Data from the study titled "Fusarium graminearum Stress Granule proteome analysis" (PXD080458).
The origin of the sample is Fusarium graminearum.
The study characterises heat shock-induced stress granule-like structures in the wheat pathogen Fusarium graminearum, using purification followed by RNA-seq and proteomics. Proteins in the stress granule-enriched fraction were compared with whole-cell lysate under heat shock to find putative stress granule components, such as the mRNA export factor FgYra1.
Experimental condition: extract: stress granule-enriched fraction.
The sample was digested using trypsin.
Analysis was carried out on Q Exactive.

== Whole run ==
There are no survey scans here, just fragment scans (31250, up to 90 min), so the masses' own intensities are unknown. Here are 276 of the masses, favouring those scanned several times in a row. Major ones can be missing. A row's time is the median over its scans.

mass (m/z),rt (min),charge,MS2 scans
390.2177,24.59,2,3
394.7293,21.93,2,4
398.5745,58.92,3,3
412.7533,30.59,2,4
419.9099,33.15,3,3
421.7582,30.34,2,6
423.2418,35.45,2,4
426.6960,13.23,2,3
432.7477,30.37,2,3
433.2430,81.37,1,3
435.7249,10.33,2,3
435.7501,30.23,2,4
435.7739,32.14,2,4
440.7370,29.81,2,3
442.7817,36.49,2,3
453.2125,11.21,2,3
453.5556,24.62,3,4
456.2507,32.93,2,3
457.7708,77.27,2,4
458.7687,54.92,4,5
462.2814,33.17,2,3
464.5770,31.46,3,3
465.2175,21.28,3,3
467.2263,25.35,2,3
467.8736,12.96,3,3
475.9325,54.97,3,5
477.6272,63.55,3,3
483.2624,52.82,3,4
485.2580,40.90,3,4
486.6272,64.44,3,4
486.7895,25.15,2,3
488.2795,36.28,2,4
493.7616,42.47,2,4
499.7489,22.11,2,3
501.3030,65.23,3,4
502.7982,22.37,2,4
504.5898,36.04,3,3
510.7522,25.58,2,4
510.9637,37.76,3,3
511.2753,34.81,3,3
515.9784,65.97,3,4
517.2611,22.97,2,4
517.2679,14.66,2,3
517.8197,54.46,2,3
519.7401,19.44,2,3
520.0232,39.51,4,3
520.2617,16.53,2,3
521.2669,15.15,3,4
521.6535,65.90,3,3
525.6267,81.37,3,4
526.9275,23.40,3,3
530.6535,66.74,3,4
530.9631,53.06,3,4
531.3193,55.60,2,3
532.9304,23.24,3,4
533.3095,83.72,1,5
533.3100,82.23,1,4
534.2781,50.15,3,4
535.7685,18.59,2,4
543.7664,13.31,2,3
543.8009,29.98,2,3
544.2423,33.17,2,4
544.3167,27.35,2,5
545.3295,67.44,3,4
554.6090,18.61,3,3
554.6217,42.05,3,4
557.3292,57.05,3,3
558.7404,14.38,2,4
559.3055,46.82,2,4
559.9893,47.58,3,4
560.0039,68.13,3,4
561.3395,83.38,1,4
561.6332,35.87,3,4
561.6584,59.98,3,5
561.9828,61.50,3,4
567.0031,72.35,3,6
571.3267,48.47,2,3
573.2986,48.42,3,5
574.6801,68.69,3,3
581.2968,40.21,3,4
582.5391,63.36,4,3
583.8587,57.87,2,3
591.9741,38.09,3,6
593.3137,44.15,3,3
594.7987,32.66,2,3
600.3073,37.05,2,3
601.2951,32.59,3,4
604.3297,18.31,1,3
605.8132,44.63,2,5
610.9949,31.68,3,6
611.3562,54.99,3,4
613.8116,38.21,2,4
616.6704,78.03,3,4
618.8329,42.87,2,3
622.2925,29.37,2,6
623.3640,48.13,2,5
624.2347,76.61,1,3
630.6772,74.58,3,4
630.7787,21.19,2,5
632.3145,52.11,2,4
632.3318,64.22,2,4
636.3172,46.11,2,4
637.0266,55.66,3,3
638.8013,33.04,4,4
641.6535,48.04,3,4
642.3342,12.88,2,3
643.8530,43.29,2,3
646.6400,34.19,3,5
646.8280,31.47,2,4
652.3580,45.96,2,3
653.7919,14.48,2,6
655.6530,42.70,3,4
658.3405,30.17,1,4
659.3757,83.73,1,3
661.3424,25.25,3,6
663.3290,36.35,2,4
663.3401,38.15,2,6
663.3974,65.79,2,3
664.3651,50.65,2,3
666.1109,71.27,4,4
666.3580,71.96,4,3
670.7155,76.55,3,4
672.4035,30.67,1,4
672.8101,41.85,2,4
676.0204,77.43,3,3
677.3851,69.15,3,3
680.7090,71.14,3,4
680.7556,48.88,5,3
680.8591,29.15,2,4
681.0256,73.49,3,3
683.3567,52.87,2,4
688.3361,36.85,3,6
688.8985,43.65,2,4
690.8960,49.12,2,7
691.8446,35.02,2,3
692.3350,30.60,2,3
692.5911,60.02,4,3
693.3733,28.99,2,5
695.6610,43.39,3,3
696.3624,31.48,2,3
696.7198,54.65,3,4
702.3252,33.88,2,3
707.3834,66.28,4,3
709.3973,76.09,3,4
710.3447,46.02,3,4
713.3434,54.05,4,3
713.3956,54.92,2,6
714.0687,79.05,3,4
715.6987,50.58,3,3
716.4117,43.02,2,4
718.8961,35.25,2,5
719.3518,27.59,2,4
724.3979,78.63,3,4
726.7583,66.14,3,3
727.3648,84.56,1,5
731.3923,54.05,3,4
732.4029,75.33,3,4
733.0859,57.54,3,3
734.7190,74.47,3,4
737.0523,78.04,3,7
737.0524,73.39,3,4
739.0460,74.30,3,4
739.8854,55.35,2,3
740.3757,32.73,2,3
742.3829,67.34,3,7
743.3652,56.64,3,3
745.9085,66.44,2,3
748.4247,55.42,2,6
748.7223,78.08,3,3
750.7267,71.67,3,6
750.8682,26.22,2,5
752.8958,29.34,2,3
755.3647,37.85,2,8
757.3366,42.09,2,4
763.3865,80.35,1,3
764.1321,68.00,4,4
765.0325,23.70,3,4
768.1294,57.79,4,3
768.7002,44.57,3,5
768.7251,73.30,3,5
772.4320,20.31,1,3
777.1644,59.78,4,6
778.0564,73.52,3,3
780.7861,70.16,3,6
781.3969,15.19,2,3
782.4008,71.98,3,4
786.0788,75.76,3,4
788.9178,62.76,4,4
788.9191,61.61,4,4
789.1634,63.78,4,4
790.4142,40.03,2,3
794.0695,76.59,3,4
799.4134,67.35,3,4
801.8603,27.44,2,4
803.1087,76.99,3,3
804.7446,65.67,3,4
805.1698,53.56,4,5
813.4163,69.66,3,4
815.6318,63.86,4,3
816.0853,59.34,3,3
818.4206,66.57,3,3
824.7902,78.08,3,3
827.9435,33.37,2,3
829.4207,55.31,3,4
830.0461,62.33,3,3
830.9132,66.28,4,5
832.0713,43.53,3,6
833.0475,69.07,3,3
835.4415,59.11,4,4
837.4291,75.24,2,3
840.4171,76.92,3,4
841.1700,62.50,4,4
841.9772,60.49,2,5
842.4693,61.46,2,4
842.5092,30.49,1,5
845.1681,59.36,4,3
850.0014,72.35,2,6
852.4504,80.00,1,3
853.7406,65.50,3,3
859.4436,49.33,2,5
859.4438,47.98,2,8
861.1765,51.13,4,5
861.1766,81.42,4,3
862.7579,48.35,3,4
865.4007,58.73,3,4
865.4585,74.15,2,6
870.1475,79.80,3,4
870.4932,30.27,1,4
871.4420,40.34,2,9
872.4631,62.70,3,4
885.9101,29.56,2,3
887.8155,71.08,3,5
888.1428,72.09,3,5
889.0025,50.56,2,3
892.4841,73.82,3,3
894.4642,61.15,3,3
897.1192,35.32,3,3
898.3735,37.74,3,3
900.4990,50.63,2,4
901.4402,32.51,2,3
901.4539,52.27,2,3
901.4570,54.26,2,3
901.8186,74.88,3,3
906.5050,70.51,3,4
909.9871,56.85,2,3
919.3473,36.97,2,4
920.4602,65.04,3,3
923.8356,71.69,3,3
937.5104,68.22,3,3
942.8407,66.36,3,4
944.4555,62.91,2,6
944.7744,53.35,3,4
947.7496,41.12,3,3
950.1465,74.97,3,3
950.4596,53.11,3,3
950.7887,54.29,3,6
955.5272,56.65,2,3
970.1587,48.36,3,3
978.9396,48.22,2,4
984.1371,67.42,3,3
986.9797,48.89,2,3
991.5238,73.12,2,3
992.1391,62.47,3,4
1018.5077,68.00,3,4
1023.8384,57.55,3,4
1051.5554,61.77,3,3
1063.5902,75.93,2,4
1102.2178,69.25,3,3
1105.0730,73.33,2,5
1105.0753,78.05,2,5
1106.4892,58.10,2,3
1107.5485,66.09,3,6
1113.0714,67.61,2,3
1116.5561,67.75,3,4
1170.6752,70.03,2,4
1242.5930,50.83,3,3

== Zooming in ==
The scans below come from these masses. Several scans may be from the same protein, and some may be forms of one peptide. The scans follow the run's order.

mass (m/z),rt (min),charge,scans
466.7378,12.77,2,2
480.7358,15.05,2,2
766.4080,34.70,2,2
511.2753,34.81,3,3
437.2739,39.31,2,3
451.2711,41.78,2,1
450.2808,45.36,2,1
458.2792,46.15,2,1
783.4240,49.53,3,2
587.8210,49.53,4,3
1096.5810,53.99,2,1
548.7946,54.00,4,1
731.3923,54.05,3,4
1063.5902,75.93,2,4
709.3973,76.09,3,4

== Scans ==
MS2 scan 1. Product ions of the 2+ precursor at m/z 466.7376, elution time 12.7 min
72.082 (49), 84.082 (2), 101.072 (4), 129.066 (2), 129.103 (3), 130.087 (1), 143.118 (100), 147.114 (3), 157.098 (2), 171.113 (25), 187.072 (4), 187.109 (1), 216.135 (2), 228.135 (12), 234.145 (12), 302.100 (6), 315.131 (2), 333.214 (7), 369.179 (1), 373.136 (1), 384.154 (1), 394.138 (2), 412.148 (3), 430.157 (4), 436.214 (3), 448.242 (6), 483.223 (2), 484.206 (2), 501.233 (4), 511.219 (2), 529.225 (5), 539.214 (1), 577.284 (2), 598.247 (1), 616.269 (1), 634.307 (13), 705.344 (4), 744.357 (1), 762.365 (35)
Suggested sequence: AVGAGEDVSK 99%
Annotated peaks:
- 143.118: a(2)
- 72.082: imm. V
- 762.365: y(8)
- 171.113: b(2)
- 634.307: y(6)
- 228.135: b(3)
- 234.145: y(2)
- 333.214: y(3)
- 302.100: int. GED
- 448.242: y(4)
- 705.344: y(7)
- 187.072: int. GE
- 101.072: int. GA-CO
- 129.103: y(1)-H2O
- 147.114: y(1)
- 129.066: int. GA
- 157.098: int. VG
- 216.135: y(2)-H2O
- 577.284: y(5)
- 84.082: imm. K-NH3
- 315.131: int. GAGE
- 744.357: y(8)-H2O
- 373.136: int. AGED
- 187.109: int. VS
- 130.087: y(1)-NH3

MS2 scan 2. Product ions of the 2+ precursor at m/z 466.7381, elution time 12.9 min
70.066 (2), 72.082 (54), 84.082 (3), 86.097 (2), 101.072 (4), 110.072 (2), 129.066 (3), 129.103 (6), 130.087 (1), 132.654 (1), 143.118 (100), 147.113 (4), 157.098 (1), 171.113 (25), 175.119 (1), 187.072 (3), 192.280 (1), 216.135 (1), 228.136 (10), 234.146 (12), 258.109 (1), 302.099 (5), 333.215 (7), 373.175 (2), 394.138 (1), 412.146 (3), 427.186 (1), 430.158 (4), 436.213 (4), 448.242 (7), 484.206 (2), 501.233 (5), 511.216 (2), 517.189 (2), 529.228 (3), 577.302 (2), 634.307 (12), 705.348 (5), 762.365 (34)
The same precursor as scan 1 and at about the same time. The peaks in common include that scan's b(3), y(1), y(2), y(3), y(4), y(6), y(7) and y(8).
Suggested sequence: AVGAGEDVSK 99%
Annotated peaks:
- 143.118: a(2)
- 72.082: imm. V
- 762.365: y(8)
- 171.113: b(2)
- 634.307: y(6)
- 234.146: y(2)
- 228.136: b(3)
- 333.215: y(3)
- 448.242: y(4)
- 129.103: y(1)-H2O
- 705.348: y(7)
- 302.099: int. GED
- 101.072: int. GA-CO
- 147.113: y(1)
- 84.082: imm. K-NH3
- 187.072: int. GE
- 129.066: int. GA
- 373.175: y(8)-NH3++
- 258.109: int. AGE
- 216.135: y(2)-H2O
- 130.087: y(1)-NH3
- 157.098: int. VG

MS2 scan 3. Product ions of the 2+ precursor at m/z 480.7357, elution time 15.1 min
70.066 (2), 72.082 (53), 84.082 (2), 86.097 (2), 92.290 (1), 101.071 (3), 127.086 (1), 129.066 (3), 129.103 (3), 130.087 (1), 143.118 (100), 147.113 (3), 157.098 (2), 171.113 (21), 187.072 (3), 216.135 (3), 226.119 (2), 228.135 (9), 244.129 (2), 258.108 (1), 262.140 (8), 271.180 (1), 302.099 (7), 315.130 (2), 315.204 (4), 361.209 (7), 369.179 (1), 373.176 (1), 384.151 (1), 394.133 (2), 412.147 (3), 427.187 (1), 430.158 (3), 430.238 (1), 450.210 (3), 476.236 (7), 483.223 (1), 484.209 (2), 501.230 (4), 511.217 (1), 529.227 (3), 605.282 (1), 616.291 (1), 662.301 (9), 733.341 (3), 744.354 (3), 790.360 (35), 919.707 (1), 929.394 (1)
Relative to scan 2, the neutral mass is about 28.00 Da heavier. Shared peaks include that scan's b(2), b(3) and y(1). Moved by the same mass: scan 2's y(2) to 262.140, y(3) to 361.209, y(4) to 476.236, y(6) to 662.301, y(7) to 733.341.
Suggested sequence: AVGAGEDVS(fo)K 90%
Annotated peaks:
- 143.118: a(2)
- 72.082: imm. V
- 790.360: y(8)
- 171.113: b(2)
- 662.301: y(6)
- 228.135: b(3)
- 262.140: y(2)
- 302.099: int. GED
- 476.236: y(4)
- 361.209: y(3)
- 129.103: y(1)-H2O
- 101.071: int. GA-CO
- 733.341: y(7)
- 129.066: int. GA
- 147.113: y(1)
- 187.072: int. GE
- 244.129: y(2)-H2O
- 84.082: imm. K-NH3
- 157.098: int. VG
- 315.130: int. GAGE
- 130.087: y(1)-NH3
- 605.282: y(5)
- 258.108: int. AGE

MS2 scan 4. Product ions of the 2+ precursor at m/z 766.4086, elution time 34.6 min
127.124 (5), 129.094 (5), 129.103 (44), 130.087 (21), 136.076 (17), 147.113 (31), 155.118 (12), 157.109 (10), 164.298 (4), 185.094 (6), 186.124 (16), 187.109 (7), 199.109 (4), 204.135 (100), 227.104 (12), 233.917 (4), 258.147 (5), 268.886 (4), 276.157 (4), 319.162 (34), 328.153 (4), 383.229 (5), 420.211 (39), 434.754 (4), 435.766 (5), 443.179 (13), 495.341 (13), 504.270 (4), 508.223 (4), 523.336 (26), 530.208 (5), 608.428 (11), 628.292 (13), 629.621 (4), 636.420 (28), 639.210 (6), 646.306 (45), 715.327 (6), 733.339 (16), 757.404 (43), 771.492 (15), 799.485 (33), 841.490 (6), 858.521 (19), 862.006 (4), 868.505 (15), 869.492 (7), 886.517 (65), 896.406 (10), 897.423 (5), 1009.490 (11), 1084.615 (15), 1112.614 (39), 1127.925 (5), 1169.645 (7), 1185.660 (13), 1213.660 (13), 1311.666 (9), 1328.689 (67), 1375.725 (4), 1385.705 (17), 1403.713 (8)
Suggested sequence: RGPLVIYSPETDGK 99%
Annotated peaks:
- 204.135: y(2)
- 1328.689: b(12)
- 886.517: b(8)
- 646.306: y(6)
- 129.103: y(1)-H2O
- 757.404: p-H2O++
- 1112.614: b(10)
- 420.211: y(4)
- 319.162: y(3)
- 799.485: b(7)
- 147.113: y(1)
- 636.420: b(6)
- 523.336: b(5)
- 130.087: y(1)-NH3
- 858.521: a(8)
- 1385.705: b(13)
- 136.076: imm. Y
- 186.124: y(2)-H2O
- 733.339: y(7)
- 771.492: a(7)
- 868.505: b(8)-H2O
- 1084.615: a(10)
- 443.179: int. PETD
- 495.341: a(5)
- 1185.660: a(11)
- 628.292: y(6)-H2O
- 1213.660: b(11)
- 227.104: int. PE
- 1009.490: y(9)
- 608.428: a(6)
- 896.406: y(8)
- 1311.666: b(12)-NH3
- 869.492: b(8)-NH3
- 187.109: y(2)-NH3
- 185.094: int. SP
- 715.327: y(7)-H2O
- 434.754: b(8)-H2O++
- 1375.725: y(13)
- 328.153: int. PET
- 199.109: int. PE-CO

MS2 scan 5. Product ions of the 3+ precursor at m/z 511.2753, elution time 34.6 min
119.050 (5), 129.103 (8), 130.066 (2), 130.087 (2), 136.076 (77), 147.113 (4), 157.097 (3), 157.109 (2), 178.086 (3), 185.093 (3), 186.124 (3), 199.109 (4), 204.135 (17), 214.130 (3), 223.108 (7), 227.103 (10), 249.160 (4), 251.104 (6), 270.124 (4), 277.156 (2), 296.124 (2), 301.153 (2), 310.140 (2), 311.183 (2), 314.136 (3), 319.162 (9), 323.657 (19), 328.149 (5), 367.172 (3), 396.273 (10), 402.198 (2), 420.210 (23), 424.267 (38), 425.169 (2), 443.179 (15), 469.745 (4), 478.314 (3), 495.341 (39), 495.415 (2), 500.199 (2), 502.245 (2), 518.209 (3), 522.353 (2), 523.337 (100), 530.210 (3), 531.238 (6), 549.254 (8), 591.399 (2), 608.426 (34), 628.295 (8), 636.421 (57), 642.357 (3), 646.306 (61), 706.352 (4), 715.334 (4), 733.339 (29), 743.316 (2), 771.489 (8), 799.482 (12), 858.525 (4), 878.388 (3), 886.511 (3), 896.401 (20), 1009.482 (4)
Same neutral mass as scan 4, at another charge and at about the same time. Shared peaks include scan 4's y(1), y(2), y(3), y(4), y(6), y(7), y(8) and y(9).
Suggested sequence: RGPLVIYSPETDGK 99%
Annotated peaks:
- 523.337: b(5)
- 136.076: imm. Y
- 646.306: y(6)
- 636.421: b(6)
- 495.341: a(5)
- 424.267: b(4)
- 608.426: a(6)
- 733.339: y(7)
- 420.210: y(4)
- 896.401: y(8)
- 323.657: y(6)++
- 204.135: y(2)
- 443.179: int. PETD
- 799.482: b(7)
- 227.103: int. PE
- 396.273: a(4)
- 319.162: y(3)
- 771.489: a(7)
- 628.295: y(6)-H2O
- 129.103: y(1)-H2O
- 549.254: y(5)
- 223.108: int. YS-CO
- 531.238: y(5)-H2O
- 251.104: int. YS
- 328.149: int. PET
- 249.160: int. IY-CO
- 715.334: y(7)-H2O
- 147.113: y(1)
- 858.525: a(8)
- 199.109: int. PE-CO
- 1009.482: y(9)
- 886.511: b(8)
- 878.388: y(8)-H2O
- 157.097: int. SP-CO
- 185.093: int. SP
- 214.130: b(2)
- 186.124: y(2)-H2O
- 367.172: y(7)++
- 314.136: int. SPE
- 301.153: y(3)-H2O
- 277.156: int. IY
- 130.087: y(1)-NH3
- 311.183: b(3)
- 310.140: int. PET-H2O
- 296.124: int. SPE-H2O
- 500.199: int. PETDG
- 402.198: y(4)-H2O

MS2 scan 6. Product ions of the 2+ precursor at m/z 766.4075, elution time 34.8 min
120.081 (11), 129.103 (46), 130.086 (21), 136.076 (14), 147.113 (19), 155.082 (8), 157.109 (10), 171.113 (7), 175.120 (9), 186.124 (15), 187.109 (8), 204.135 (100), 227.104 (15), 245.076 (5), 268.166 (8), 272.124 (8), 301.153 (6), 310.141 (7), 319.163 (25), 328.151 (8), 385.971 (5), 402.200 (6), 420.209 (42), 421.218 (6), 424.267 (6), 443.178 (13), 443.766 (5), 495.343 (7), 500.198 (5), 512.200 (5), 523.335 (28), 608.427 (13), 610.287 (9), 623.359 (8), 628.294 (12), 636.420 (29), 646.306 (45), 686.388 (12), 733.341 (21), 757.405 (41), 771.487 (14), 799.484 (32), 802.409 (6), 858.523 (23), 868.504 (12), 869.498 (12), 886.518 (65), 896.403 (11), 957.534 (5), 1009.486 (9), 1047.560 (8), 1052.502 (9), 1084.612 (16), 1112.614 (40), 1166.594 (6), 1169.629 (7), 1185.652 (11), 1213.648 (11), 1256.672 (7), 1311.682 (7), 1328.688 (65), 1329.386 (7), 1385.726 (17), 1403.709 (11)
Same precursor as scan 4 and at about the same time. Shared peaks include scan 4's y(1), y(2), y(3), y(4), y(6), y(7), y(8) and y(9).
Suggested sequence: RGPLVIYSPETDGK 99%
Annotated peaks:
- 204.135: y(2)
- 886.518: b(8)
- 1328.688: b(12)
- 129.103: y(1)-H2O
- 646.306: y(6)
- 420.209: y(4)
- 757.405: p-H2O++
- 1112.614: b(10)
- 799.484: b(7)
- 636.420: b(6)
- 523.335: b(5)
- 319.163: y(3)
- 858.523: a(8)
- 733.341: y(7)
- 130.086: y(1)-NH3
- 147.113: y(1)
- 1084.612: a(10)
- 227.104: int. PE
- 186.124: y(2)-H2O
- 136.076: imm. Y
- 771.487: a(7)
- 608.427: a(6)
- 443.178: int. PETD
- 869.498: b(8)-NH3
- 868.504: b(8)-H2O
- 628.294: y(6)-H2O
- 896.403: y(8)
- 1009.486: y(9)
- 155.082: int. GP
- 187.109: y(2)-NH3
- 268.166: int. GPL
- 328.151: int. PET
- 310.141: int. PET-H2O
- 495.343: a(5)
- 402.200: y(4)-H2O
- 301.153: y(3)-H2O
- 424.267: b(4)
- 443.766: b(8)++
- 500.198: int. PETDG

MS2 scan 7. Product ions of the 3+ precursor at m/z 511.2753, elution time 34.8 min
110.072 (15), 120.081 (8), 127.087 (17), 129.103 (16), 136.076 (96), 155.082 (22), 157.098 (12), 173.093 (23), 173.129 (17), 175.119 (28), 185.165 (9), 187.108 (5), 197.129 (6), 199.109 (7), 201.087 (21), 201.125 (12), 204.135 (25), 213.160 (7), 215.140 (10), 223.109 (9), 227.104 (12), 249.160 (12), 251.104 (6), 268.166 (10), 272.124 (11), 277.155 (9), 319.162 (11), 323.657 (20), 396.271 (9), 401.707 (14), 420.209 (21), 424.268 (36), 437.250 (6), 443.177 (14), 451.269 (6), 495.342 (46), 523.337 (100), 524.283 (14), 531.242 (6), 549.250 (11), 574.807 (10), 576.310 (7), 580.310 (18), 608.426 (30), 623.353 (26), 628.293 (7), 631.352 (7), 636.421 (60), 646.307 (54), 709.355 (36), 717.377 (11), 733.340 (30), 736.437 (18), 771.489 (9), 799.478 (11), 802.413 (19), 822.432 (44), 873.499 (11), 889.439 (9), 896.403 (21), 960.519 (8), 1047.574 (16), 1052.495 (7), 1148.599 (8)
The same precursor as scan 5 and at about the same time. The peaks in common include that scan's y(2), y(3), y(4), y(5), y(6), y(6)++, y(7) and y(8).
Suggested sequence: RGPLVIYSPETDGK 99%
Annotated peaks:
- 523.337: b(5)
- 136.076: imm. Y
- 636.421: b(6)
- 646.307: y(6)
- 495.342: a(5)
- 424.268: b(4)
- 733.340: y(7)
- 608.426: a(6)
- 204.135: y(2)
- 155.082: int. GP
- 896.403: y(8)
- 420.209: y(4)
- 323.657: y(6)++
- 127.087: int. GP-CO
- 129.103: y(1)-H2O
- 443.177: int. PETD
- 227.104: int. PE
- 249.160: int. IY-CO
- 549.250: y(5)
- 799.478: b(7)
- 319.162: y(3)
- 268.166: int. GPL
- 185.165: int. LV-CO
- 223.109: int. YS-CO
- 771.489: a(7)
- 277.155: int. IY
- 396.271: a(4)
- 213.160: int. LV
- 199.109: int. PE-CO
- 628.293: y(6)-H2O
- 251.104: int. YS
- 531.242: y(5)-H2O
- 187.108: y(2)-NH3

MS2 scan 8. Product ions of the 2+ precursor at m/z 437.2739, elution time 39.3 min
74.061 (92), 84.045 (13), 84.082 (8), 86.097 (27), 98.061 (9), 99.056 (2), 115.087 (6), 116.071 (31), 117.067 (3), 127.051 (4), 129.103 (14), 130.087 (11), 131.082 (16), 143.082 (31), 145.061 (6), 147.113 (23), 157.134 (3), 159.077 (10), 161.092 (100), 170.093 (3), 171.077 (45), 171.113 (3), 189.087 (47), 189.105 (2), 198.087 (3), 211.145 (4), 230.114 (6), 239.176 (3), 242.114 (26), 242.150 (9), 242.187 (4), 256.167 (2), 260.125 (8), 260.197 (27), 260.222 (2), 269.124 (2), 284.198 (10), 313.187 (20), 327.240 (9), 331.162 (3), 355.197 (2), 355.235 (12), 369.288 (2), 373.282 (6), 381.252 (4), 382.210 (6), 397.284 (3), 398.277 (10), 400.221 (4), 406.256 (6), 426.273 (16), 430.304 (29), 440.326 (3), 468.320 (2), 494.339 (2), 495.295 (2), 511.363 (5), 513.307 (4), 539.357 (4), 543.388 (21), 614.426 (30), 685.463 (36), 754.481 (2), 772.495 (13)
Suggested sequence: TSAALGLLK 99%
Annotated peaks:
- 161.092: a(2)
- 74.061: a(1)
- 189.087: b(2)
- 171.077: b(2)-H2O
- 685.463: y(7)
- 143.082: int. AA
- 614.426: y(6)
- 430.304: y(4)
- 260.197: y(2)
- 86.097: imm. L/I
- 242.114: b(3)-H2O
- 147.113: y(1)
- 543.388: y(5)
- 313.187: int. AALG
- 131.082: int. SA-CO
- 129.103: y(1)-H2O
- 772.495: y(8)
- 355.235: int. ALGL
- 130.087: y(1)-NH3
- 284.198: int. LGL
- 159.077: int. SA
- 242.150: int. ALG
- 84.082: imm. K-NH3
- 260.125: b(3)
- 230.114: int. SAA
- 373.282: y(3)
- 115.087: int. AA-CO
- 242.187: y(2)-H2O
- 331.162: b(4)
- 171.113: int. LG
- 397.284: int. LGLL
- 256.167: int. AAL
- 754.481: y(8)-H2O

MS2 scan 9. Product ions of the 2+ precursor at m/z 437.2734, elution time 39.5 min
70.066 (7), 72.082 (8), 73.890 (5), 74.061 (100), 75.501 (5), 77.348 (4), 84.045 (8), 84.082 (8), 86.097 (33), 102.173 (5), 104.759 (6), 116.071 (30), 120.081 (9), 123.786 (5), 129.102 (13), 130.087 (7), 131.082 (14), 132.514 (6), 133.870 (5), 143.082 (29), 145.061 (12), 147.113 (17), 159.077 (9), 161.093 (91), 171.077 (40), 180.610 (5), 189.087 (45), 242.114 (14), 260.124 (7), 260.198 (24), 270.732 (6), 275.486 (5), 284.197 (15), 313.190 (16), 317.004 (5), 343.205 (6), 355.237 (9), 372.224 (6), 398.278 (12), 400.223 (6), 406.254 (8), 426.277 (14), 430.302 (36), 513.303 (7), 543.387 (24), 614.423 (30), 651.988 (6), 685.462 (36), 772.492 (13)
The same precursor as scan 8 and at about the same time. Shared peaks include that scan's b(3), y(1), y(2), y(4), y(5), y(6), y(7) and y(8).
Suggested sequence: TSAALGLLK 99%
Annotated peaks:
- 74.061: a(1)
- 161.093: a(2)
- 189.087: b(2)
- 171.077: b(2)-H2O
- 430.302: y(4)
- 685.462: y(7)
- 86.097: imm. L/I
- 614.423: y(6)
- 143.082: int. AA
- 260.198: y(2)
- 543.387: y(5)
- 147.113: y(1)
- 313.190: int. AALG
- 284.197: int. LGL
- 242.114: b(3)-H2O
- 131.082: int. SA-CO
- 129.102: y(1)-H2O
- 772.492: y(8)
- 159.077: int. SA
- 355.237: int. ALGL
- 84.082: imm. K-NH3
- 130.087: y(1)-NH3
- 260.124: b(3)

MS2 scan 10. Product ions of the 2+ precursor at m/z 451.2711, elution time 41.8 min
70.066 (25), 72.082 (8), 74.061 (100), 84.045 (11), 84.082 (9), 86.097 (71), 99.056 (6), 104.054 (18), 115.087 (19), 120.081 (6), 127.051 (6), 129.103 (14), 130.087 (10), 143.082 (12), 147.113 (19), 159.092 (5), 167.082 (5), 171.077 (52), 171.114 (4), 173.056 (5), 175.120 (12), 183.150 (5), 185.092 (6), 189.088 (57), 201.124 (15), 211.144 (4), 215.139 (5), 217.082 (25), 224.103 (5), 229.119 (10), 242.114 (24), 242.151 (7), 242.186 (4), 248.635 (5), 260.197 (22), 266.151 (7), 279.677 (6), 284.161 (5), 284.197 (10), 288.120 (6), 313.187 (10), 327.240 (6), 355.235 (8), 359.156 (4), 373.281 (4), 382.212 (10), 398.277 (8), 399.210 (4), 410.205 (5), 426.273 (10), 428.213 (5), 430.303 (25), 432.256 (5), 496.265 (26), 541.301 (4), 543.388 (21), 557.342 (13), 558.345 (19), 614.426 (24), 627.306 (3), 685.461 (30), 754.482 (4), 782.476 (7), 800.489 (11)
Relative to scan 8, the neutral mass is about 27.99 Da heavier. The peaks in common include that scan's y(1), y(2), y(3), y(4), y(5), y(6) and y(7). Moved by the same mass: that scan's b(2) to 217.082, b(3) to 288.120, b(4) to 359.156, y(8) to 800.489.
Suggested sequence: TS(fo)AALGLLK 85%
Annotated peaks:
- 74.061: a(1)
- 86.097: imm. L/I
- 189.088: a(2)
- 685.461: y(7)
- 430.303: y(4)
- 217.082: b(2)
- 614.426: y(6)
- 260.197: y(2)
- 543.388: y(5)
- 115.087: int. AA-CO
- 147.113: y(1)
- 129.103: y(1)-H2O
- 143.082: int. AA
- 800.489: y(8)
- 284.197: int. LGL
- 130.087: y(1)-NH3
- 313.187: int. AALG
- 84.082: imm. K-NH3
- 355.235: int. ALGL
- 242.151: int. ALG
- 782.476: y(8)-H2O
- 288.120: b(3)
- 242.186: y(2)-H2O
- 373.281: y(3)
- 359.156: b(4)
- 171.114: int. LG

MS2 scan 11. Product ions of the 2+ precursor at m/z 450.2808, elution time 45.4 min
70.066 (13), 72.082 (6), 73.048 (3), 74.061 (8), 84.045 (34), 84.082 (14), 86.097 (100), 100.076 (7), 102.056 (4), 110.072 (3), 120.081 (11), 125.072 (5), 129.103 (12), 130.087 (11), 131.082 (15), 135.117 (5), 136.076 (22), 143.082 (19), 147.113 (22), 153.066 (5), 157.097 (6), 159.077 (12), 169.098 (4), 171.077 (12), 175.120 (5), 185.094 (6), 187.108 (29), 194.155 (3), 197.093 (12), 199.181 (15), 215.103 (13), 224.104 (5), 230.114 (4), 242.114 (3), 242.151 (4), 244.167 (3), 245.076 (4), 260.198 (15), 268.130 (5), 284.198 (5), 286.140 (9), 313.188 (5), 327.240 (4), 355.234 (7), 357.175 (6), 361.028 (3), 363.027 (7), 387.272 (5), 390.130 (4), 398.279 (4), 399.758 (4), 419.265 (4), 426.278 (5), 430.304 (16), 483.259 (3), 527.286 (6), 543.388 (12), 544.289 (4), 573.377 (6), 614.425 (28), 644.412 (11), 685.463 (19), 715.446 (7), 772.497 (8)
Against scan 8, the neutral mass is about 26.01 Da heavier. Shared peaks include that scan's y(1), y(2), y(4), y(5), y(6), y(7) and y(8). Shifted by that mass: scan 8's b(2) to 215.103, b(3) to 286.140, b(4) to 357.175.
Suggested sequence: (+26)-TSAALGLLK 85%
Annotated peaks:
- 86.097: imm. L/I
- 187.108: a(2)
- 614.425: y(6)
- 147.113: y(1)
- 143.082: int. AA
- 685.463: y(7)
- 430.304: y(4)
- 260.198: y(2)
- 131.082: int. SA-CO
- 84.082: imm. K-NH3
- 215.103: b(2)
- 543.388: y(5)
- 129.103: y(1)-H2O
- 197.093: b(2)-H2O
- 159.077: int. SA
- 130.087: y(1)-NH3
- 286.140: b(3)
- 772.497: y(8)
- 74.061: imm. T
- 100.076: a(1)
- 355.234: int. ALGL
- 357.175: b(4)
- 527.286: b(6)
- 313.188: int. AALG
- 268.130: b(3)-H2O
- 284.198: int. LGL
- 242.151: int. ALG
- 230.114: int. SAA

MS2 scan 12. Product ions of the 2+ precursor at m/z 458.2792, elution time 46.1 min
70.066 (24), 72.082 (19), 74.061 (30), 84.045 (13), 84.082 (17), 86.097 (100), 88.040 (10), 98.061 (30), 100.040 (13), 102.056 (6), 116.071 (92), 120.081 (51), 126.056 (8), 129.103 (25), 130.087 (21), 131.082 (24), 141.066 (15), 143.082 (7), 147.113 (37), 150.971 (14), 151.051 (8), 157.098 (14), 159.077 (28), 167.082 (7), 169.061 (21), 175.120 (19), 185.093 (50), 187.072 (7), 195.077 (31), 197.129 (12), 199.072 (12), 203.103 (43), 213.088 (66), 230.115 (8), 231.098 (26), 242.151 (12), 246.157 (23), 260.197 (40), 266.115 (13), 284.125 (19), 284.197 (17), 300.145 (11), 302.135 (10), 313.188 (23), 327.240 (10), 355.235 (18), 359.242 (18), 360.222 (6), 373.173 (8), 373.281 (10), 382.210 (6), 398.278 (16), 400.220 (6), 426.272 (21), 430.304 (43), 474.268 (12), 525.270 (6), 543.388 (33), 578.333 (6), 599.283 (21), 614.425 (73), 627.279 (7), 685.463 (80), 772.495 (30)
Against scan 8, the neutral mass is about 42.01 Da heavier. The peaks in common include scan 8's y(1), y(2), y(3), y(4), y(5), y(6), y(7) and y(8). Moved by the same mass: that scan's b(2) to 231.098, b(3) to 302.135, b(4) to 373.173.
Suggested sequence: (ac)-TSAALGLLK 85%
Annotated peaks:
- 86.097: imm. L/I
- 116.071: a(1)
- 685.463: y(7)
- 614.425: y(6)
- 213.088: b(2)-H2O
- 430.304: y(4)
- 203.103: a(2)
- 260.197: y(2)
- 147.113: y(1)
- 543.388: y(5)
- 74.061: imm. T
- 772.495: y(8)
- 159.077: int. SA
- 231.098: b(2)
- 129.103: y(1)-H2O
- 131.082: int. SA-CO
- 313.188: int. AALG
- 130.087: y(1)-NH3
- 284.125: b(3)-H2O
- 355.235: int. ALGL
- 284.197: int. LGL
- 84.082: imm. K-NH3
- 141.066: int. SA-H2O
- 242.151: int. ALG
- 302.135: b(3)
- 373.281: y(3)
- 230.115: int. SAA
- 373.173: b(4)
- 143.082: int. AA
- 525.270: b(6)-H2O

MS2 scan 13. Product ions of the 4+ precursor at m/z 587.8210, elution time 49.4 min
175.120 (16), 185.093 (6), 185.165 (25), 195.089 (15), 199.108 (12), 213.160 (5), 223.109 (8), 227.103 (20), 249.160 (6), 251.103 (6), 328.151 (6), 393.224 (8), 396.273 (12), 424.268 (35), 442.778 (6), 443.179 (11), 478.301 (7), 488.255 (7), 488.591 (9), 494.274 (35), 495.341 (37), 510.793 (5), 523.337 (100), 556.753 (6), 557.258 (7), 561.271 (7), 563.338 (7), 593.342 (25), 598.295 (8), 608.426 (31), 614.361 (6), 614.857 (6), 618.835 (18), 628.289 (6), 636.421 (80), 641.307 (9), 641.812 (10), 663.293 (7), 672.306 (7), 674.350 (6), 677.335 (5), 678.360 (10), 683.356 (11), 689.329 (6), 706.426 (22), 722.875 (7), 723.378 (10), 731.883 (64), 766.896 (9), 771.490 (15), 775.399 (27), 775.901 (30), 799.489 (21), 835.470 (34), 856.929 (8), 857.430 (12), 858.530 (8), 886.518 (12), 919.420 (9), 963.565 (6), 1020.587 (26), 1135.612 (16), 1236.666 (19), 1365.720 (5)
Relative to scan 5, the neutral mass is about 816.45 Da heavier. Shared peaks include scan 5's b(4), b(5), b(6), b(7) and b(8). Moved by the same mass, divided by the ion's charge: scan 5's y(1) to 963.565 (y(8) here), y(2) to 1020.587 (y(9) here), y(3) to 1135.612 (y(10) here), y(4) to 1236.666 (y(11) here), y(6)++ to 731.883 (y(13)++ here).
Suggested sequence: RGPLVIYSPETDGKELVTAFR 99%
Annotated peaks:
- 523.337: b(5)
- 636.421: b(6)
- 731.883: y(13)++
- 495.341: a(5)
- 494.274: y(4)
- 424.268: b(4)
- 835.470: y(7)
- 608.426: a(6)
- 775.901: y(14)++ isotope
- 775.399: y(14)++
- 1020.587: y(9)
- 185.165: int. LV-CO
- 593.342: y(5)
- 706.426: y(6)
- 799.489: b(7)
- 227.103: int. PE
- 1236.666: y(11)
- 618.835: y(11)++
- 1135.612: y(10)
- 175.120: y(1)
- 771.490: a(7)
- 857.430: y(15)++ isotope
- 396.273: a(4)
- 199.108: int. PE-CO
- 886.518: b(8)
- 683.356: y(12)++
- 443.179: int. PETD
- 723.378: y(13)-H2O++ isotope
- 488.591: y(13)+++ isotope
- 223.109: int. YS-CO
- 393.224: y(3)
- 856.929: y(15)++
- 722.875: y(13)-H2O++
- 488.255: y(13)+++
- 185.093: int. SP
- 674.350: y(12)-H2O++
- 328.151: int. PET
- 963.565: y(8)
- 251.103: int. YS
- 510.793: y(9)++
- 213.160: int. LV

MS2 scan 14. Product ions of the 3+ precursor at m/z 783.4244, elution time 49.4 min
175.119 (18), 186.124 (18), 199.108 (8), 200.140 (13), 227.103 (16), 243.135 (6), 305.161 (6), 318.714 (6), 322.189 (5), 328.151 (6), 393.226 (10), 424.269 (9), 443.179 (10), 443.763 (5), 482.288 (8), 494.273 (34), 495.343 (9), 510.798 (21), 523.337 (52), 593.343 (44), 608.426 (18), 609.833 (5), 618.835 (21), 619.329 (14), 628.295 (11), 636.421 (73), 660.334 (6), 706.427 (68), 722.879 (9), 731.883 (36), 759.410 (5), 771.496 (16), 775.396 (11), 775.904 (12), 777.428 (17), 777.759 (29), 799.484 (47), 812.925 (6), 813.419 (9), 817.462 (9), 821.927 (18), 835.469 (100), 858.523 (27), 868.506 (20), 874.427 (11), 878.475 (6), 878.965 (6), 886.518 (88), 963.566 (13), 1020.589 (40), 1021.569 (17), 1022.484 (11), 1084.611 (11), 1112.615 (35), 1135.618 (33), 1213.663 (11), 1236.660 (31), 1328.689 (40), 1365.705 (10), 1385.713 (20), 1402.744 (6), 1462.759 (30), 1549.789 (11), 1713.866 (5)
The same neutral mass as scan 13, at another charge and at about the same time. The peaks in common include scan 13's y(8), y(9), y(9)++, y(10), y(11), y(11)++, y(13)++ and y(14)++.
Suggested sequence: RGPLVIYSPETDGKELVTAFR 99%
Annotated peaks:
- 835.469: y(7)
- 886.518: b(8)
- 636.421: b(6)
- 706.427: y(6)
- 523.337: b(5)
- 799.484: b(7)
- 593.343: y(5)
- 1328.689: b(12)
- 1020.589: y(9)
- 731.883: y(13)++
- 1112.615: b(10)
- 494.273: y(4)
- 1135.618: y(10)
- 1236.660: y(11)
- 1462.759: y(13)
- 777.759: p-NH3+++
- 858.523: a(8)
- 618.835: y(11)++
- 510.798: y(9)++
- 868.506: b(8)-H2O
- 1385.713: b(13)
- 821.927: b(15)++
- 175.119: y(1)
- 608.426: a(6)
- 186.124: int. GK
- 777.428: p-H2O+++
- 227.103: int. PE
- 771.496: a(7)
- 963.566: y(8)
- 775.904: y(14)++ isotope
- 1213.663: b(11)
- 1549.789: y(14)
- 628.295: int. PETDGK
- 775.396: y(14)++
- 1365.705: y(12)
- 393.226: y(3)
- 443.179: int. PETD
- 495.343: a(5)
- 722.879: y(13)-H2O++
- 817.462: y(7)-H2O
- 813.419: b(15)-NH3++
- 424.269: b(4)
- 482.288: y(8)++
- 199.108: int. PE-CO
- 812.925: b(15)-H2O++
- 328.151: int. PET
- 878.475: b(16)++
- 305.161: y(2)-NH3
- 243.135: int. EL
- 318.714: b(6)++
- 322.189: y(2)
- 609.833: y(11)-H2O++
- 443.763: b(8)++

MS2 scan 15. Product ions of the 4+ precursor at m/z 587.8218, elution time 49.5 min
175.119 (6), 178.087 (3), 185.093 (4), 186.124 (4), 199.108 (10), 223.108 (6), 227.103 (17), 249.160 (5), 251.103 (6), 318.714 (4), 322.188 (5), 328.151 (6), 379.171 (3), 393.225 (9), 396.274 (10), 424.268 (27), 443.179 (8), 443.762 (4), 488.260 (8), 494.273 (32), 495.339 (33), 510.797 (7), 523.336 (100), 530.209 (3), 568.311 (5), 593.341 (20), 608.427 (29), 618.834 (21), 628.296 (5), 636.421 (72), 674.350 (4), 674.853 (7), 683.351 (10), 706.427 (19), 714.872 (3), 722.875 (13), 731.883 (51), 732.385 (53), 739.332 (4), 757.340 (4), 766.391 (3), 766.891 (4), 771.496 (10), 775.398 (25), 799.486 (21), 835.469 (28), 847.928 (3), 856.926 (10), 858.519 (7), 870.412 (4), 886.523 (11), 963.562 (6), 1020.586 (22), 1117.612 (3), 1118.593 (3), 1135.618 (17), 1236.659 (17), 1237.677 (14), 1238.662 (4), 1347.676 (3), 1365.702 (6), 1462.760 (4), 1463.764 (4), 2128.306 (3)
The same precursor as scan 13 and at about the same time. Shared peaks include that scan's y(10), y(11), y(11)++, y(12)++, y(13)++, y(13)+++, y(14)++ and y(15)++.
Suggested sequence: RGPLVIYSPETDGKELVTAFR 99%
Annotated peaks:
- 523.336: b(5)
- 636.421: b(6)
- 732.385: y(13)++ isotope
- 731.883: y(13)++
- 495.339: a(5)
- 494.273: y(4)
- 608.427: a(6)
- 835.469: y(7)
- 424.268: b(4)
- 775.398: y(14)++
- 1020.586: y(9)
- 618.834: y(11)++
- 799.486: b(7)
- 593.341: y(5)
- 706.427: y(6)
- 1135.618: y(10)
- 1236.659: y(11)
- 227.103: int. PE
- 722.875: y(13)-H2O++
- 886.523: b(8)
- 199.108: int. PE-CO
- 856.926: y(15)++
- 683.351: y(12)++
- 396.274: a(4)
- 393.225: y(3)
- 488.260: y(13)+++
- 443.179: int. PETD
- 858.519: a(8)
- 510.797: y(9)++
- 328.151: int. PET
- 175.119: y(1)
- 1365.702: y(12)
- 963.562: y(8)
- 251.103: int. YS
- 223.108: int. YS-CO
- 322.188: y(2)
- 568.311: y(10)++
- 628.296: int. PETDGK
- 766.891: y(14)-NH3++
- 318.714: b(6)++
- 186.124: int. GK
- 674.350: y(12)-H2O++
- 1463.764: y(13) isotope
- 185.093: int. SP
- 1462.760: y(13)
- 443.762: b(8)++
- 847.928: y(15)-H2O++
- 1118.593: y(10)-NH3
- 1117.612: y(10)-H2O
- 766.391: y(14)-H2O++

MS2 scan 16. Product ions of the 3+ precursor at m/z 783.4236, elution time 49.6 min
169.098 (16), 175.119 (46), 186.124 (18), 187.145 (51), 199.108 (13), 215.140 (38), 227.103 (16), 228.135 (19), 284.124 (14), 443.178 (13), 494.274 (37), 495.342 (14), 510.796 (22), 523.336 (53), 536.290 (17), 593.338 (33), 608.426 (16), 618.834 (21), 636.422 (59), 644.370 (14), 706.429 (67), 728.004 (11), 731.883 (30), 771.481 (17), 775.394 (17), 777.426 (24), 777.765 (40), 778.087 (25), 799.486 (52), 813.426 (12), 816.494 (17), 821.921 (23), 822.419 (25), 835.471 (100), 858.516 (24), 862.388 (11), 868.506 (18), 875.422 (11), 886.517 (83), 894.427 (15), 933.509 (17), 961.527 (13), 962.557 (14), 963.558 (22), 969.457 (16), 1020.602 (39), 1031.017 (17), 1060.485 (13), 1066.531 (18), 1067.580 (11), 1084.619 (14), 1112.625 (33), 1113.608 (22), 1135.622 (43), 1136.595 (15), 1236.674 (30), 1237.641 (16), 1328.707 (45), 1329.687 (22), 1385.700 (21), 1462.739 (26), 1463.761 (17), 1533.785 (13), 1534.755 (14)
The same precursor as scan 14 and at about the same time. Recurring here: that scan's y(9), y(9)++, y(10), y(11), y(11)++, y(13), y(13)++ and y(14)++.
Suggested sequence: RGPLVIYSPETDGKELVTAFR 99%
Annotated peaks:
- 835.471: y(7)
- 886.517: b(8)
- 706.429: y(6)
- 636.422: b(6)
- 523.336: b(5)
- 799.486: b(7)
- 175.119: y(1)
- 1328.707: b(12)
- 1135.622: y(10)
- 777.765: p-NH3+++
- 1020.602: y(9)
- 494.274: y(4)
- 593.338: y(5)
- 1112.625: b(10)
- 1236.674: y(11)
- 731.883: y(13)++
- 1462.739: y(13)
- 822.419: b(15)++ isotope
- 777.426: p-H2O+++
- 821.921: b(15)++
- 963.558: y(8)
- 510.796: y(9)++
- 618.834: y(11)++
- 1385.700: b(13)
- 868.506: b(8)-H2O
- 186.124: int. GK
- 775.394: y(14)++
- 227.103: int. PE
- 608.426: a(6)
- 495.342: a(5)
- 1084.619: a(10)
- 443.178: int. PETD
- 199.108: int. PE-CO
- 813.426: b(15)-NH3++

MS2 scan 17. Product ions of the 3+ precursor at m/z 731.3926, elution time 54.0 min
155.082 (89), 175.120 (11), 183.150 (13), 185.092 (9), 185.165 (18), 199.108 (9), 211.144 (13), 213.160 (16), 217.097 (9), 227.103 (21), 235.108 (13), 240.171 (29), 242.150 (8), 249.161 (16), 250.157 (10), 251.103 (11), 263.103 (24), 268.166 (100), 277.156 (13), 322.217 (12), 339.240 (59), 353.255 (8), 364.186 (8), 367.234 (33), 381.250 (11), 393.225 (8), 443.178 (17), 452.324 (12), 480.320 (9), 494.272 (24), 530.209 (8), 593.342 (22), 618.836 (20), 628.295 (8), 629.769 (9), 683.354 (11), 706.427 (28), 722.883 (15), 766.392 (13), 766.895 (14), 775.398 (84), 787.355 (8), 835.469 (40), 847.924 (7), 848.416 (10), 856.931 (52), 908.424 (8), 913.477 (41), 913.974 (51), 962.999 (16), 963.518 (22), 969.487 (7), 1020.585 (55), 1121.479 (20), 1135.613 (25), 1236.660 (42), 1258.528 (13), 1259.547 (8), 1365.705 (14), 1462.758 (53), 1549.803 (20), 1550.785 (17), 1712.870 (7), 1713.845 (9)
Compared with scan 16, the neutral mass is about 156.09 Da lighter. Shared peaks include scan 16's y(6), y(7), y(9), y(10), y(11), y(11)++, y(13) and y(14)++. Moved by the same mass: that scan's b(5) to 367.234 (b(4) here), b(6) to 480.320 (b(5) here).
Suggested sequence: GPLVIYSPETDGKELVTAFR 99%
Annotated peaks:
- 268.166: b(3)
- 155.082: b(2)
- 775.398: y(14)++
- 339.240: a(4)
- 1020.585: y(9)
- 1462.758: y(13)
- 856.931: y(15)++
- 913.974: y(16)++ isotope
- 1236.660: y(11)
- 913.477: y(16)++
- 835.469: y(7)
- 367.234: b(4)
- 240.171: a(3)
- 706.427: y(6)
- 1135.613: y(10)
- 494.272: y(4)
- 593.342: y(5)
- 227.103: int. PE
- 1549.803: y(14)
- 618.836: y(11)++
- 185.165: int. LV-CO
- 443.178: int. PETD
- 249.161: int. IY-CO
- 213.160: int. LV
- 962.999: y(17)++
- 722.883: y(13)-H2O++
- 766.895: y(14)-H2O++ isotope
- 1365.705: y(12)
- 766.392: y(14)-H2O++
- 183.150: int. PL-CO
- 277.156: int. IY
- 211.144: int. PL
- 452.324: a(5)
- 251.103: int. YS
- 175.120: y(1)
- 683.354: y(12)++
- 848.416: y(15)-NH3++
- 250.157: b(3)-H2O
- 480.320: b(5)
- 199.108: int. PE-CO
- 185.092: int. SP
- 393.225: y(3)
- 364.186: int. IYS
- 628.295: int. PETDGK
- 847.924: y(15)-H2O++

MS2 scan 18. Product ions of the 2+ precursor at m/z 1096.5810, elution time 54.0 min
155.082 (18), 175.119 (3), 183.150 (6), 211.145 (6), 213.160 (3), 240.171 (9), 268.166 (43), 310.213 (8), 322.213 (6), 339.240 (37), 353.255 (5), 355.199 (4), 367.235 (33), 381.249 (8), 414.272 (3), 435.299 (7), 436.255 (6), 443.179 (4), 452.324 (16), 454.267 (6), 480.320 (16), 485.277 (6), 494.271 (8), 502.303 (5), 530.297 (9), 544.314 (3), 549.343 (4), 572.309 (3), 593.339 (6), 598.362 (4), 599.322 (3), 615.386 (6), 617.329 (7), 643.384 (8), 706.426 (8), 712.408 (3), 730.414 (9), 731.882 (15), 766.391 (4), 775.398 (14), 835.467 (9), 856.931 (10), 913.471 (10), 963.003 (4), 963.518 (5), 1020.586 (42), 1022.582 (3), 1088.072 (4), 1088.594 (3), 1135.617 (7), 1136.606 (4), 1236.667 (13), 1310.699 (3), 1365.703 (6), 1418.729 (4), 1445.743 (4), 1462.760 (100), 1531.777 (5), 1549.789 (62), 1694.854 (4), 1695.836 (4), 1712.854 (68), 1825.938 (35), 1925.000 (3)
The same neutral mass as scan 17, at another charge and at about the same time. Recurring here: that scan's y(11), y(12), y(13), y(14), y(14)++, y(15)++, y(16)++ and y(17)++.
Suggested sequence: GPLVIYSPETDGKELVTAFR 99%
Annotated peaks:
- 1462.760: y(13)
- 1712.854: y(15)
- 1549.789: y(14)
- 268.166: b(3)
- 1020.586: y(9)
- 339.240: a(4)
- 1825.938: y(16)
- 367.235: b(4)
- 155.082: b(2)
- 480.320: b(5)
- 452.324: a(5)
- 731.882: y(13)++
- 775.398: y(14)++
- 1236.667: y(11)
- 913.471: y(16)++
- 856.931: y(15)++
- 240.171: a(3)
- 730.414: b(7)
- 835.467: y(7)
- 310.213: int. PLV
- 643.384: b(6)
- 494.271: y(4)
- 706.426: y(6)
- 1135.617: y(10)
- 593.339: y(5)
- 615.386: a(6)
- 183.150: int. PL-CO
- 211.145: int. PL
- 1365.703: y(12)
- 1531.777: y(14)-H2O
- 1445.743: y(13)-NH3
- 1695.836: y(15)-NH3
- 1088.072: p-NH3++
- 766.391: y(14)-H2O++
- 963.003: y(17)++
- 443.179: int. PETD
- 1694.854: y(15)-H2O
- 1925.000: y(17)
- 175.119: y(1)
- 213.160: int. LV
- 712.408: b(7)-H2O

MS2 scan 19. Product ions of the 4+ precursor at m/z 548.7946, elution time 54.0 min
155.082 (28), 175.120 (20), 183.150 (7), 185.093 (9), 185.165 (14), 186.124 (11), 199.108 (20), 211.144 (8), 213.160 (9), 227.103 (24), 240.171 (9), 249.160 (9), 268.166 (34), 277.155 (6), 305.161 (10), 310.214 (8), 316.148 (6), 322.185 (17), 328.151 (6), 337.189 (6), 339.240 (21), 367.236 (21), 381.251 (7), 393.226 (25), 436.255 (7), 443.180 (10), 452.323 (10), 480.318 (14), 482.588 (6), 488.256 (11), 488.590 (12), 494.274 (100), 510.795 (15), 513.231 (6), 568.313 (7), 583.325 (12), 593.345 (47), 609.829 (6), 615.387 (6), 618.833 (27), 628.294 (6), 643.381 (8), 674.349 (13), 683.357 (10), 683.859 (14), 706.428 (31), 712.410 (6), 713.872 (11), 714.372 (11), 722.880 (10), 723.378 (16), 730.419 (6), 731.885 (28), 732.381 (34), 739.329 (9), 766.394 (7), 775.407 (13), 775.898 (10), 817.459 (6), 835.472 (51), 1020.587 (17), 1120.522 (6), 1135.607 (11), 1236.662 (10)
Same neutral mass as scan 18, at another charge and at about the same time. Recurring here: that scan's y(5), y(6), y(7), y(9), y(10), y(11), y(13)++ and y(14)++.
Suggested sequence: GPLVIYSPETDGKELVTAFR 99%
Annotated peaks:
- 494.274: y(4)
- 835.472: y(7)
- 593.345: y(5)
- 732.381: y(13)++ isotope
- 268.166: b(3)
- 706.428: y(6)
- 731.885: y(13)++
- 155.082: b(2)
- 618.833: y(11)++
- 393.226: y(3)
- 227.103: int. PE
- 367.236: b(4)
- 339.240: a(4)
- 175.120: y(1)
- 199.108: int. PE-CO
- 322.185: y(2)
- 1020.587: y(9)
- 723.378: y(13)-NH3++
- 510.795: y(9)++
- 480.318: b(5)
- 185.165: int. LV-CO
- 683.859: y(12)++ isotope
- 674.349: y(12)-H2O++
- 775.407: y(14)++
- 488.590: y(13)+++ isotope
- 186.124: int. GK
- 1135.607: y(10)
- 488.256: y(13)+++
- 452.323: a(5)
- 683.357: y(12)++
- 722.880: y(13)-H2O++
- 305.161: y(2)-NH3
- 1236.662: y(11)
- 443.180: int. PETD
- 185.093: int. SP
- 249.160: int. IY-CO
- 213.160: int. LV
- 240.171: a(3)
- 211.144: int. PL
- 643.381: b(6)
- 310.214: int. PLV
- 766.394: y(14)-H2O++
- 183.150: int. PL-CO
- 568.313: y(10)++
- 615.387: a(6)
- 328.151: int. PET
- 628.294: int. PETDGK
- 609.829: y(11)-H2O++
- 277.155: int. IY
- 730.419: b(7)
- 817.459: y(7)-H2O
- 712.410: b(7)-H2O

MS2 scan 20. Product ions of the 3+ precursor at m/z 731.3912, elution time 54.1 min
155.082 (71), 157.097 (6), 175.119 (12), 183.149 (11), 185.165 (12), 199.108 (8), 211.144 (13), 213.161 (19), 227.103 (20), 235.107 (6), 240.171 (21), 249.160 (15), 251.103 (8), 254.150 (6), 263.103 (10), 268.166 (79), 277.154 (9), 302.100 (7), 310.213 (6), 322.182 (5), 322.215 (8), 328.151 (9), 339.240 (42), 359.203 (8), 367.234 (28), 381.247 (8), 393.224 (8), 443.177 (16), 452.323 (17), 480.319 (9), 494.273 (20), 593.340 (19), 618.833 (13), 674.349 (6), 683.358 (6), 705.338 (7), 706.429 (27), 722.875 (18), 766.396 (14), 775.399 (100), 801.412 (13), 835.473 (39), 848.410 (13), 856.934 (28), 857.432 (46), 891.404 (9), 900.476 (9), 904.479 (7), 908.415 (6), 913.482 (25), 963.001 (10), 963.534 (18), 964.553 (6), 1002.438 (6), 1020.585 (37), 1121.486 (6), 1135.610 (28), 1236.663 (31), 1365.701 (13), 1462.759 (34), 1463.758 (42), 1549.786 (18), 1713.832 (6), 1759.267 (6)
Same neutral mass as scan 19, in a different charge state and at about the same time. The peaks in common include that scan's y(6), y(7), y(9), y(10), y(11), y(11)++, y(12)++ and y(14)++.
Suggested sequence: GPLVIYSPETDGKELVTAFR 99%
Annotated peaks:
- 775.399: y(14)++
- 268.166: b(3)
- 155.082: b(2)
- 857.432: y(15)++ isotope
- 1463.758: y(13) isotope
- 339.240: a(4)
- 835.473: y(7)
- 1020.585: y(9)
- 1462.759: y(13)
- 1236.663: y(11)
- 856.934: y(15)++
- 1135.610: y(10)
- 367.234: b(4)
- 706.429: y(6)
- 913.482: y(16)++
- 240.171: a(3)
- 494.273: y(4)
- 227.103: int. PE
- 593.340: y(5)
- 213.161: int. LV
- 722.875: y(13)-H2O++
- 1549.786: y(14)
- 452.323: a(5)
- 443.177: int. PETD
- 249.160: int. IY-CO
- 766.396: y(14)-H2O++
- 211.144: int. PL
- 1365.701: y(12)
- 618.833: y(11)++
- 848.410: y(15)-NH3++
- 175.119: y(1)
- 185.165: int. LV-CO
- 183.149: int. PL-CO
- 963.001: y(17)++
- 328.151: int. PET
- 277.154: int. IY
- 900.476: b(17)++
- 480.319: b(5)
- 199.108: int. PE-CO
- 393.224: y(3)
- 251.103: int. YS
- 674.349: y(12)-H2O++
- 310.213: int. PLV
- 683.358: y(12)++

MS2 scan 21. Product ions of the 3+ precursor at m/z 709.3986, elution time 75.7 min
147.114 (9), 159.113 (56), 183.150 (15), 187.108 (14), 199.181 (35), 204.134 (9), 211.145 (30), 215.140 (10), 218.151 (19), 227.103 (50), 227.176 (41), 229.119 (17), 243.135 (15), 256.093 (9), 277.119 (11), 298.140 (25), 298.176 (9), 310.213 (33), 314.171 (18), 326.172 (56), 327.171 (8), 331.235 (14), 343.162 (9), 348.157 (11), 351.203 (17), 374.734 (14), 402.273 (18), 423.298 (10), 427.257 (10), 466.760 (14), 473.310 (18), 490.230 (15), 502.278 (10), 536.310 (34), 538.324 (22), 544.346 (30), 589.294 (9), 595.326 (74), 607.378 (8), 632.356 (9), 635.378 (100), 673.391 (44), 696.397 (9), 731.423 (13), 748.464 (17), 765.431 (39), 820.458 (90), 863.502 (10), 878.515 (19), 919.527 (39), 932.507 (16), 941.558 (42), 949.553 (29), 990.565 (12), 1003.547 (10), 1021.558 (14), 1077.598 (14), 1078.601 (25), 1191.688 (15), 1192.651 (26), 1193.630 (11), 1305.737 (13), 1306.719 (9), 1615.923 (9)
Suggested sequence: SVPEVPLVIDSAVFEAAAIAK 99%
Annotated peaks:
- 635.378: int. PEVPLV
- 820.458: y(8)
- 326.172: int. VPE
- 159.113: a(2)
- 673.391: y(7)
- 919.527: y(9)
- 536.310: int. PEVPL
- 310.213: int. VPL
- 544.346: y(6)
- 538.324: int. PLVID
- 218.151: y(2)
- 402.273: y(4)
- 473.310: y(5)
- 187.108: b(2)
- 1077.598: y(11)
- 331.235: y(3)
- 990.565: y(10)
- 348.157: int. FEA
- 423.298: int. PLVI
- 343.162: int. EAAA
- 1306.719: b(13)
- 147.114: y(1)

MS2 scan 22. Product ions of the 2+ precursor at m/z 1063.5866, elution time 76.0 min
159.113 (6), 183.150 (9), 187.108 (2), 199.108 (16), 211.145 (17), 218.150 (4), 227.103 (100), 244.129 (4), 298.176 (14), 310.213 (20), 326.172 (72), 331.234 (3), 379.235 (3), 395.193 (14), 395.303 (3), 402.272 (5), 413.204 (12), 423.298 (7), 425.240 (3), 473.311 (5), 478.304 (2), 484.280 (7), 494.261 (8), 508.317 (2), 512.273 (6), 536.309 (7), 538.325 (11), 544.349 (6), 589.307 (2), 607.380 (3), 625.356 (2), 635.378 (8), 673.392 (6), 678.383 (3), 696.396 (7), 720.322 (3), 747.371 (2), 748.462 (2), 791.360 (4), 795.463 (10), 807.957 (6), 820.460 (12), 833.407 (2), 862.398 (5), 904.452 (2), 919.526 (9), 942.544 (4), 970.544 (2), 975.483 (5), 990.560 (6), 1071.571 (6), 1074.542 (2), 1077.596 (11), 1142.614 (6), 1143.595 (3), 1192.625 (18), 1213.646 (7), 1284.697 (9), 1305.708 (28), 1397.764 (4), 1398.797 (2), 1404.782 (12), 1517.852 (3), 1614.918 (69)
Same neutral mass as scan 21, in a different charge state and at about the same time. Shared peaks include scan 21's y(4), y(5), y(6), y(7), y(8), y(9), y(10) and y(11).
Suggested sequence: SVPEVPLVIDSAVFEAAAIAK 99%
Annotated peaks:
- 326.172: int. VPE
- 1614.918: y(16)
- 1305.708: y(13)
- 310.213: int. VPL
- 1192.625: y(12)
- 395.193: b(4)-H2O
- 413.204: b(4)
- 820.460: y(8)
- 1404.782: y(14)
- 1077.596: y(11)
- 538.325: int. PLVID
- 919.526: y(9)
- 494.261: b(5)-H2O
- 635.378: int. PEVPLV
- 536.309: int. PEVPL
- 484.280: a(5)
- 423.298: int. PLVI
- 512.273: b(5)
- 807.957: y(16)++
- 544.349: y(6)
- 673.392: y(7)
- 159.113: a(2)
- 990.560: y(10)
- 402.272: y(4)
- 473.311: y(5)
- 218.150: y(2)
- 1517.852: y(15)
- 331.234: y(3)
- 425.240: int. VPEV
- 970.544: y(19)++
- 625.356: int. PLVIDS
- 187.108: b(2)

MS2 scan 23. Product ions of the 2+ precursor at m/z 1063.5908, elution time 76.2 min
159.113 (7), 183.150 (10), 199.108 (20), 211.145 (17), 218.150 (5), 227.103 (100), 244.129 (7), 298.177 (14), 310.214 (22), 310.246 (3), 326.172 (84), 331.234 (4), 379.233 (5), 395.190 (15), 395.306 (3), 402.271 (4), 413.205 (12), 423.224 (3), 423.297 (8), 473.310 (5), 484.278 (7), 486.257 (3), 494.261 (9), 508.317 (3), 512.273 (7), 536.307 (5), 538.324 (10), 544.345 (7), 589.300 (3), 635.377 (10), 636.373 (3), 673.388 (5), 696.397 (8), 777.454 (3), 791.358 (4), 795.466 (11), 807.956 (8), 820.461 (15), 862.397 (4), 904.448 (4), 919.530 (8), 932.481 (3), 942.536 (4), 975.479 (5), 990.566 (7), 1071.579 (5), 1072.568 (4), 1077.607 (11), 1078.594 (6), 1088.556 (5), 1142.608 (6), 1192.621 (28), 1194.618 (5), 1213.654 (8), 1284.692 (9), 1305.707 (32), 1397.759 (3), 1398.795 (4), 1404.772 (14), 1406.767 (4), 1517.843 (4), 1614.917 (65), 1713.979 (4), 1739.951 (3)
The same neutral mass as scan 21, in a different charge state. The peaks in common include scan 21's y(4), y(5), y(6), y(7), y(8), y(9), y(10) and y(11).
Suggested sequence: SVPEVPLVIDSAVFEAAAIAK 99%
Annotated peaks:
- 326.172: int. VPE
- 1614.917: y(16)
- 1305.707: y(13)
- 1192.621: y(12)
- 310.214: int. VPL
- 820.461: y(8)
- 395.190: b(4)-H2O
- 1404.772: y(14)
- 413.205: b(4)
- 1077.607: y(11)
- 538.324: int. PLVID
- 635.377: int. PEVPLV
- 494.261: b(5)-H2O
- 807.956: y(16)++
- 919.530: y(9)
- 423.297: int. PLVI
- 544.345: y(6)
- 512.273: b(5)
- 159.113: a(2)
- 484.278: a(5)
- 990.566: y(10)
- 536.307: int. PEVPL
- 673.388: y(7)
- 473.310: y(5)
- 218.150: y(2)
- 402.271: y(4)
- 1713.979: y(17)
- 331.234: y(3)
- 1517.843: y(15)
- 423.224: int. PEVP

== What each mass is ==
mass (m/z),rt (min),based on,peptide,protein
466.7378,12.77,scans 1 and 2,AVGAGEDVSK,Large ribosomal subunit protein uL4 C-terminal domain-containing protein (A0A9N8NJJ1)
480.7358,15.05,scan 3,AVGAGEDVS(fo)K,Large ribosomal subunit protein uL4 C-terminal domain-containing protein (A0A9N8NJJ1)
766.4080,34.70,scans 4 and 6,RGPLVIYSPETDGK,Large ribosomal subunit protein uL4 C-terminal domain-containing protein (A0A9N8NJJ1)
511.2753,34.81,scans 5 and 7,RGPLVIYSPETDGK,Large ribosomal subunit protein uL4 C-terminal domain-containing protein (A0A9N8NJJ1)
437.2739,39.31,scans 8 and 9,TSAALGLLK,Large ribosomal subunit protein uL4 C-terminal domain-containing protein (A0A9N8NJJ1)
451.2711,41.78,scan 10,TS(fo)AALGLLK,Large ribosomal subunit protein uL4 C-terminal domain-containing protein (A0A9N8NJJ1)
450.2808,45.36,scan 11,(+26)-TSAALGLLK,Large ribosomal subunit protein uL4 C-terminal domain-containing protein (A0A9N8NJJ1)
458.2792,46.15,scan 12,(ac)-TSAALGLLK,Large ribosomal subunit protein uL4 C-terminal domain-containing protein (A0A9N8NJJ1)
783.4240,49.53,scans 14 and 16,RGPLVIYSPETDGKELVTAFR,Large ribosomal subunit protein uL4 C-terminal domain-containing protein (A0A9N8NJJ1)
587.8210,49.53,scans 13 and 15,RGPLVIYSPETDGKELVTAFR,Large ribosomal subunit protein uL4 C-terminal domain-containing protein (A0A9N8NJJ1)
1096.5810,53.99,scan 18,GPLVIYSPETDGKELVTAFR,Large ribosomal subunit protein uL4 C-terminal domain-containing protein (A0A9N8NJJ1)
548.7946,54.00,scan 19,GPLVIYSPETDGKELVTAFR,Large ribosomal subunit protein uL4 C-terminal domain-containing protein (A0A9N8NJJ1)
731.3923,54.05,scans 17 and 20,GPLVIYSPETDGKELVTAFR,Large ribosomal subunit protein uL4 C-terminal domain-containing protein (A0A9N8NJJ1)
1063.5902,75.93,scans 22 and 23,SVPEVPLVIDSAVFEAAAIAK,Large ribosomal subunit protein uL4 C-terminal domain-containing protein (A0A9N8NJJ1)
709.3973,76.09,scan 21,SVPEVPLVIDSAVFEAAAIAK,Large ribosomal subunit protein uL4 C-terminal domain-containing protein (A0A9N8NJJ1)

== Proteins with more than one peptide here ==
- Scans 1, 2, 3, 4, 5, 6, 7, 8, 9, 10, 11, 12, 13, 14, 15, 16, 17, 18, 19, 20, 21, 22 and 23: 6 peptides of Large ribosomal subunit protein uL4 C-terminal domain-containing protein (MDCFG202_LOCUS206396, A0A9N8NJJ1, Gibberella zeae). These scans cover residues 1227-1266 and 1289-1309 of its 1434 residues.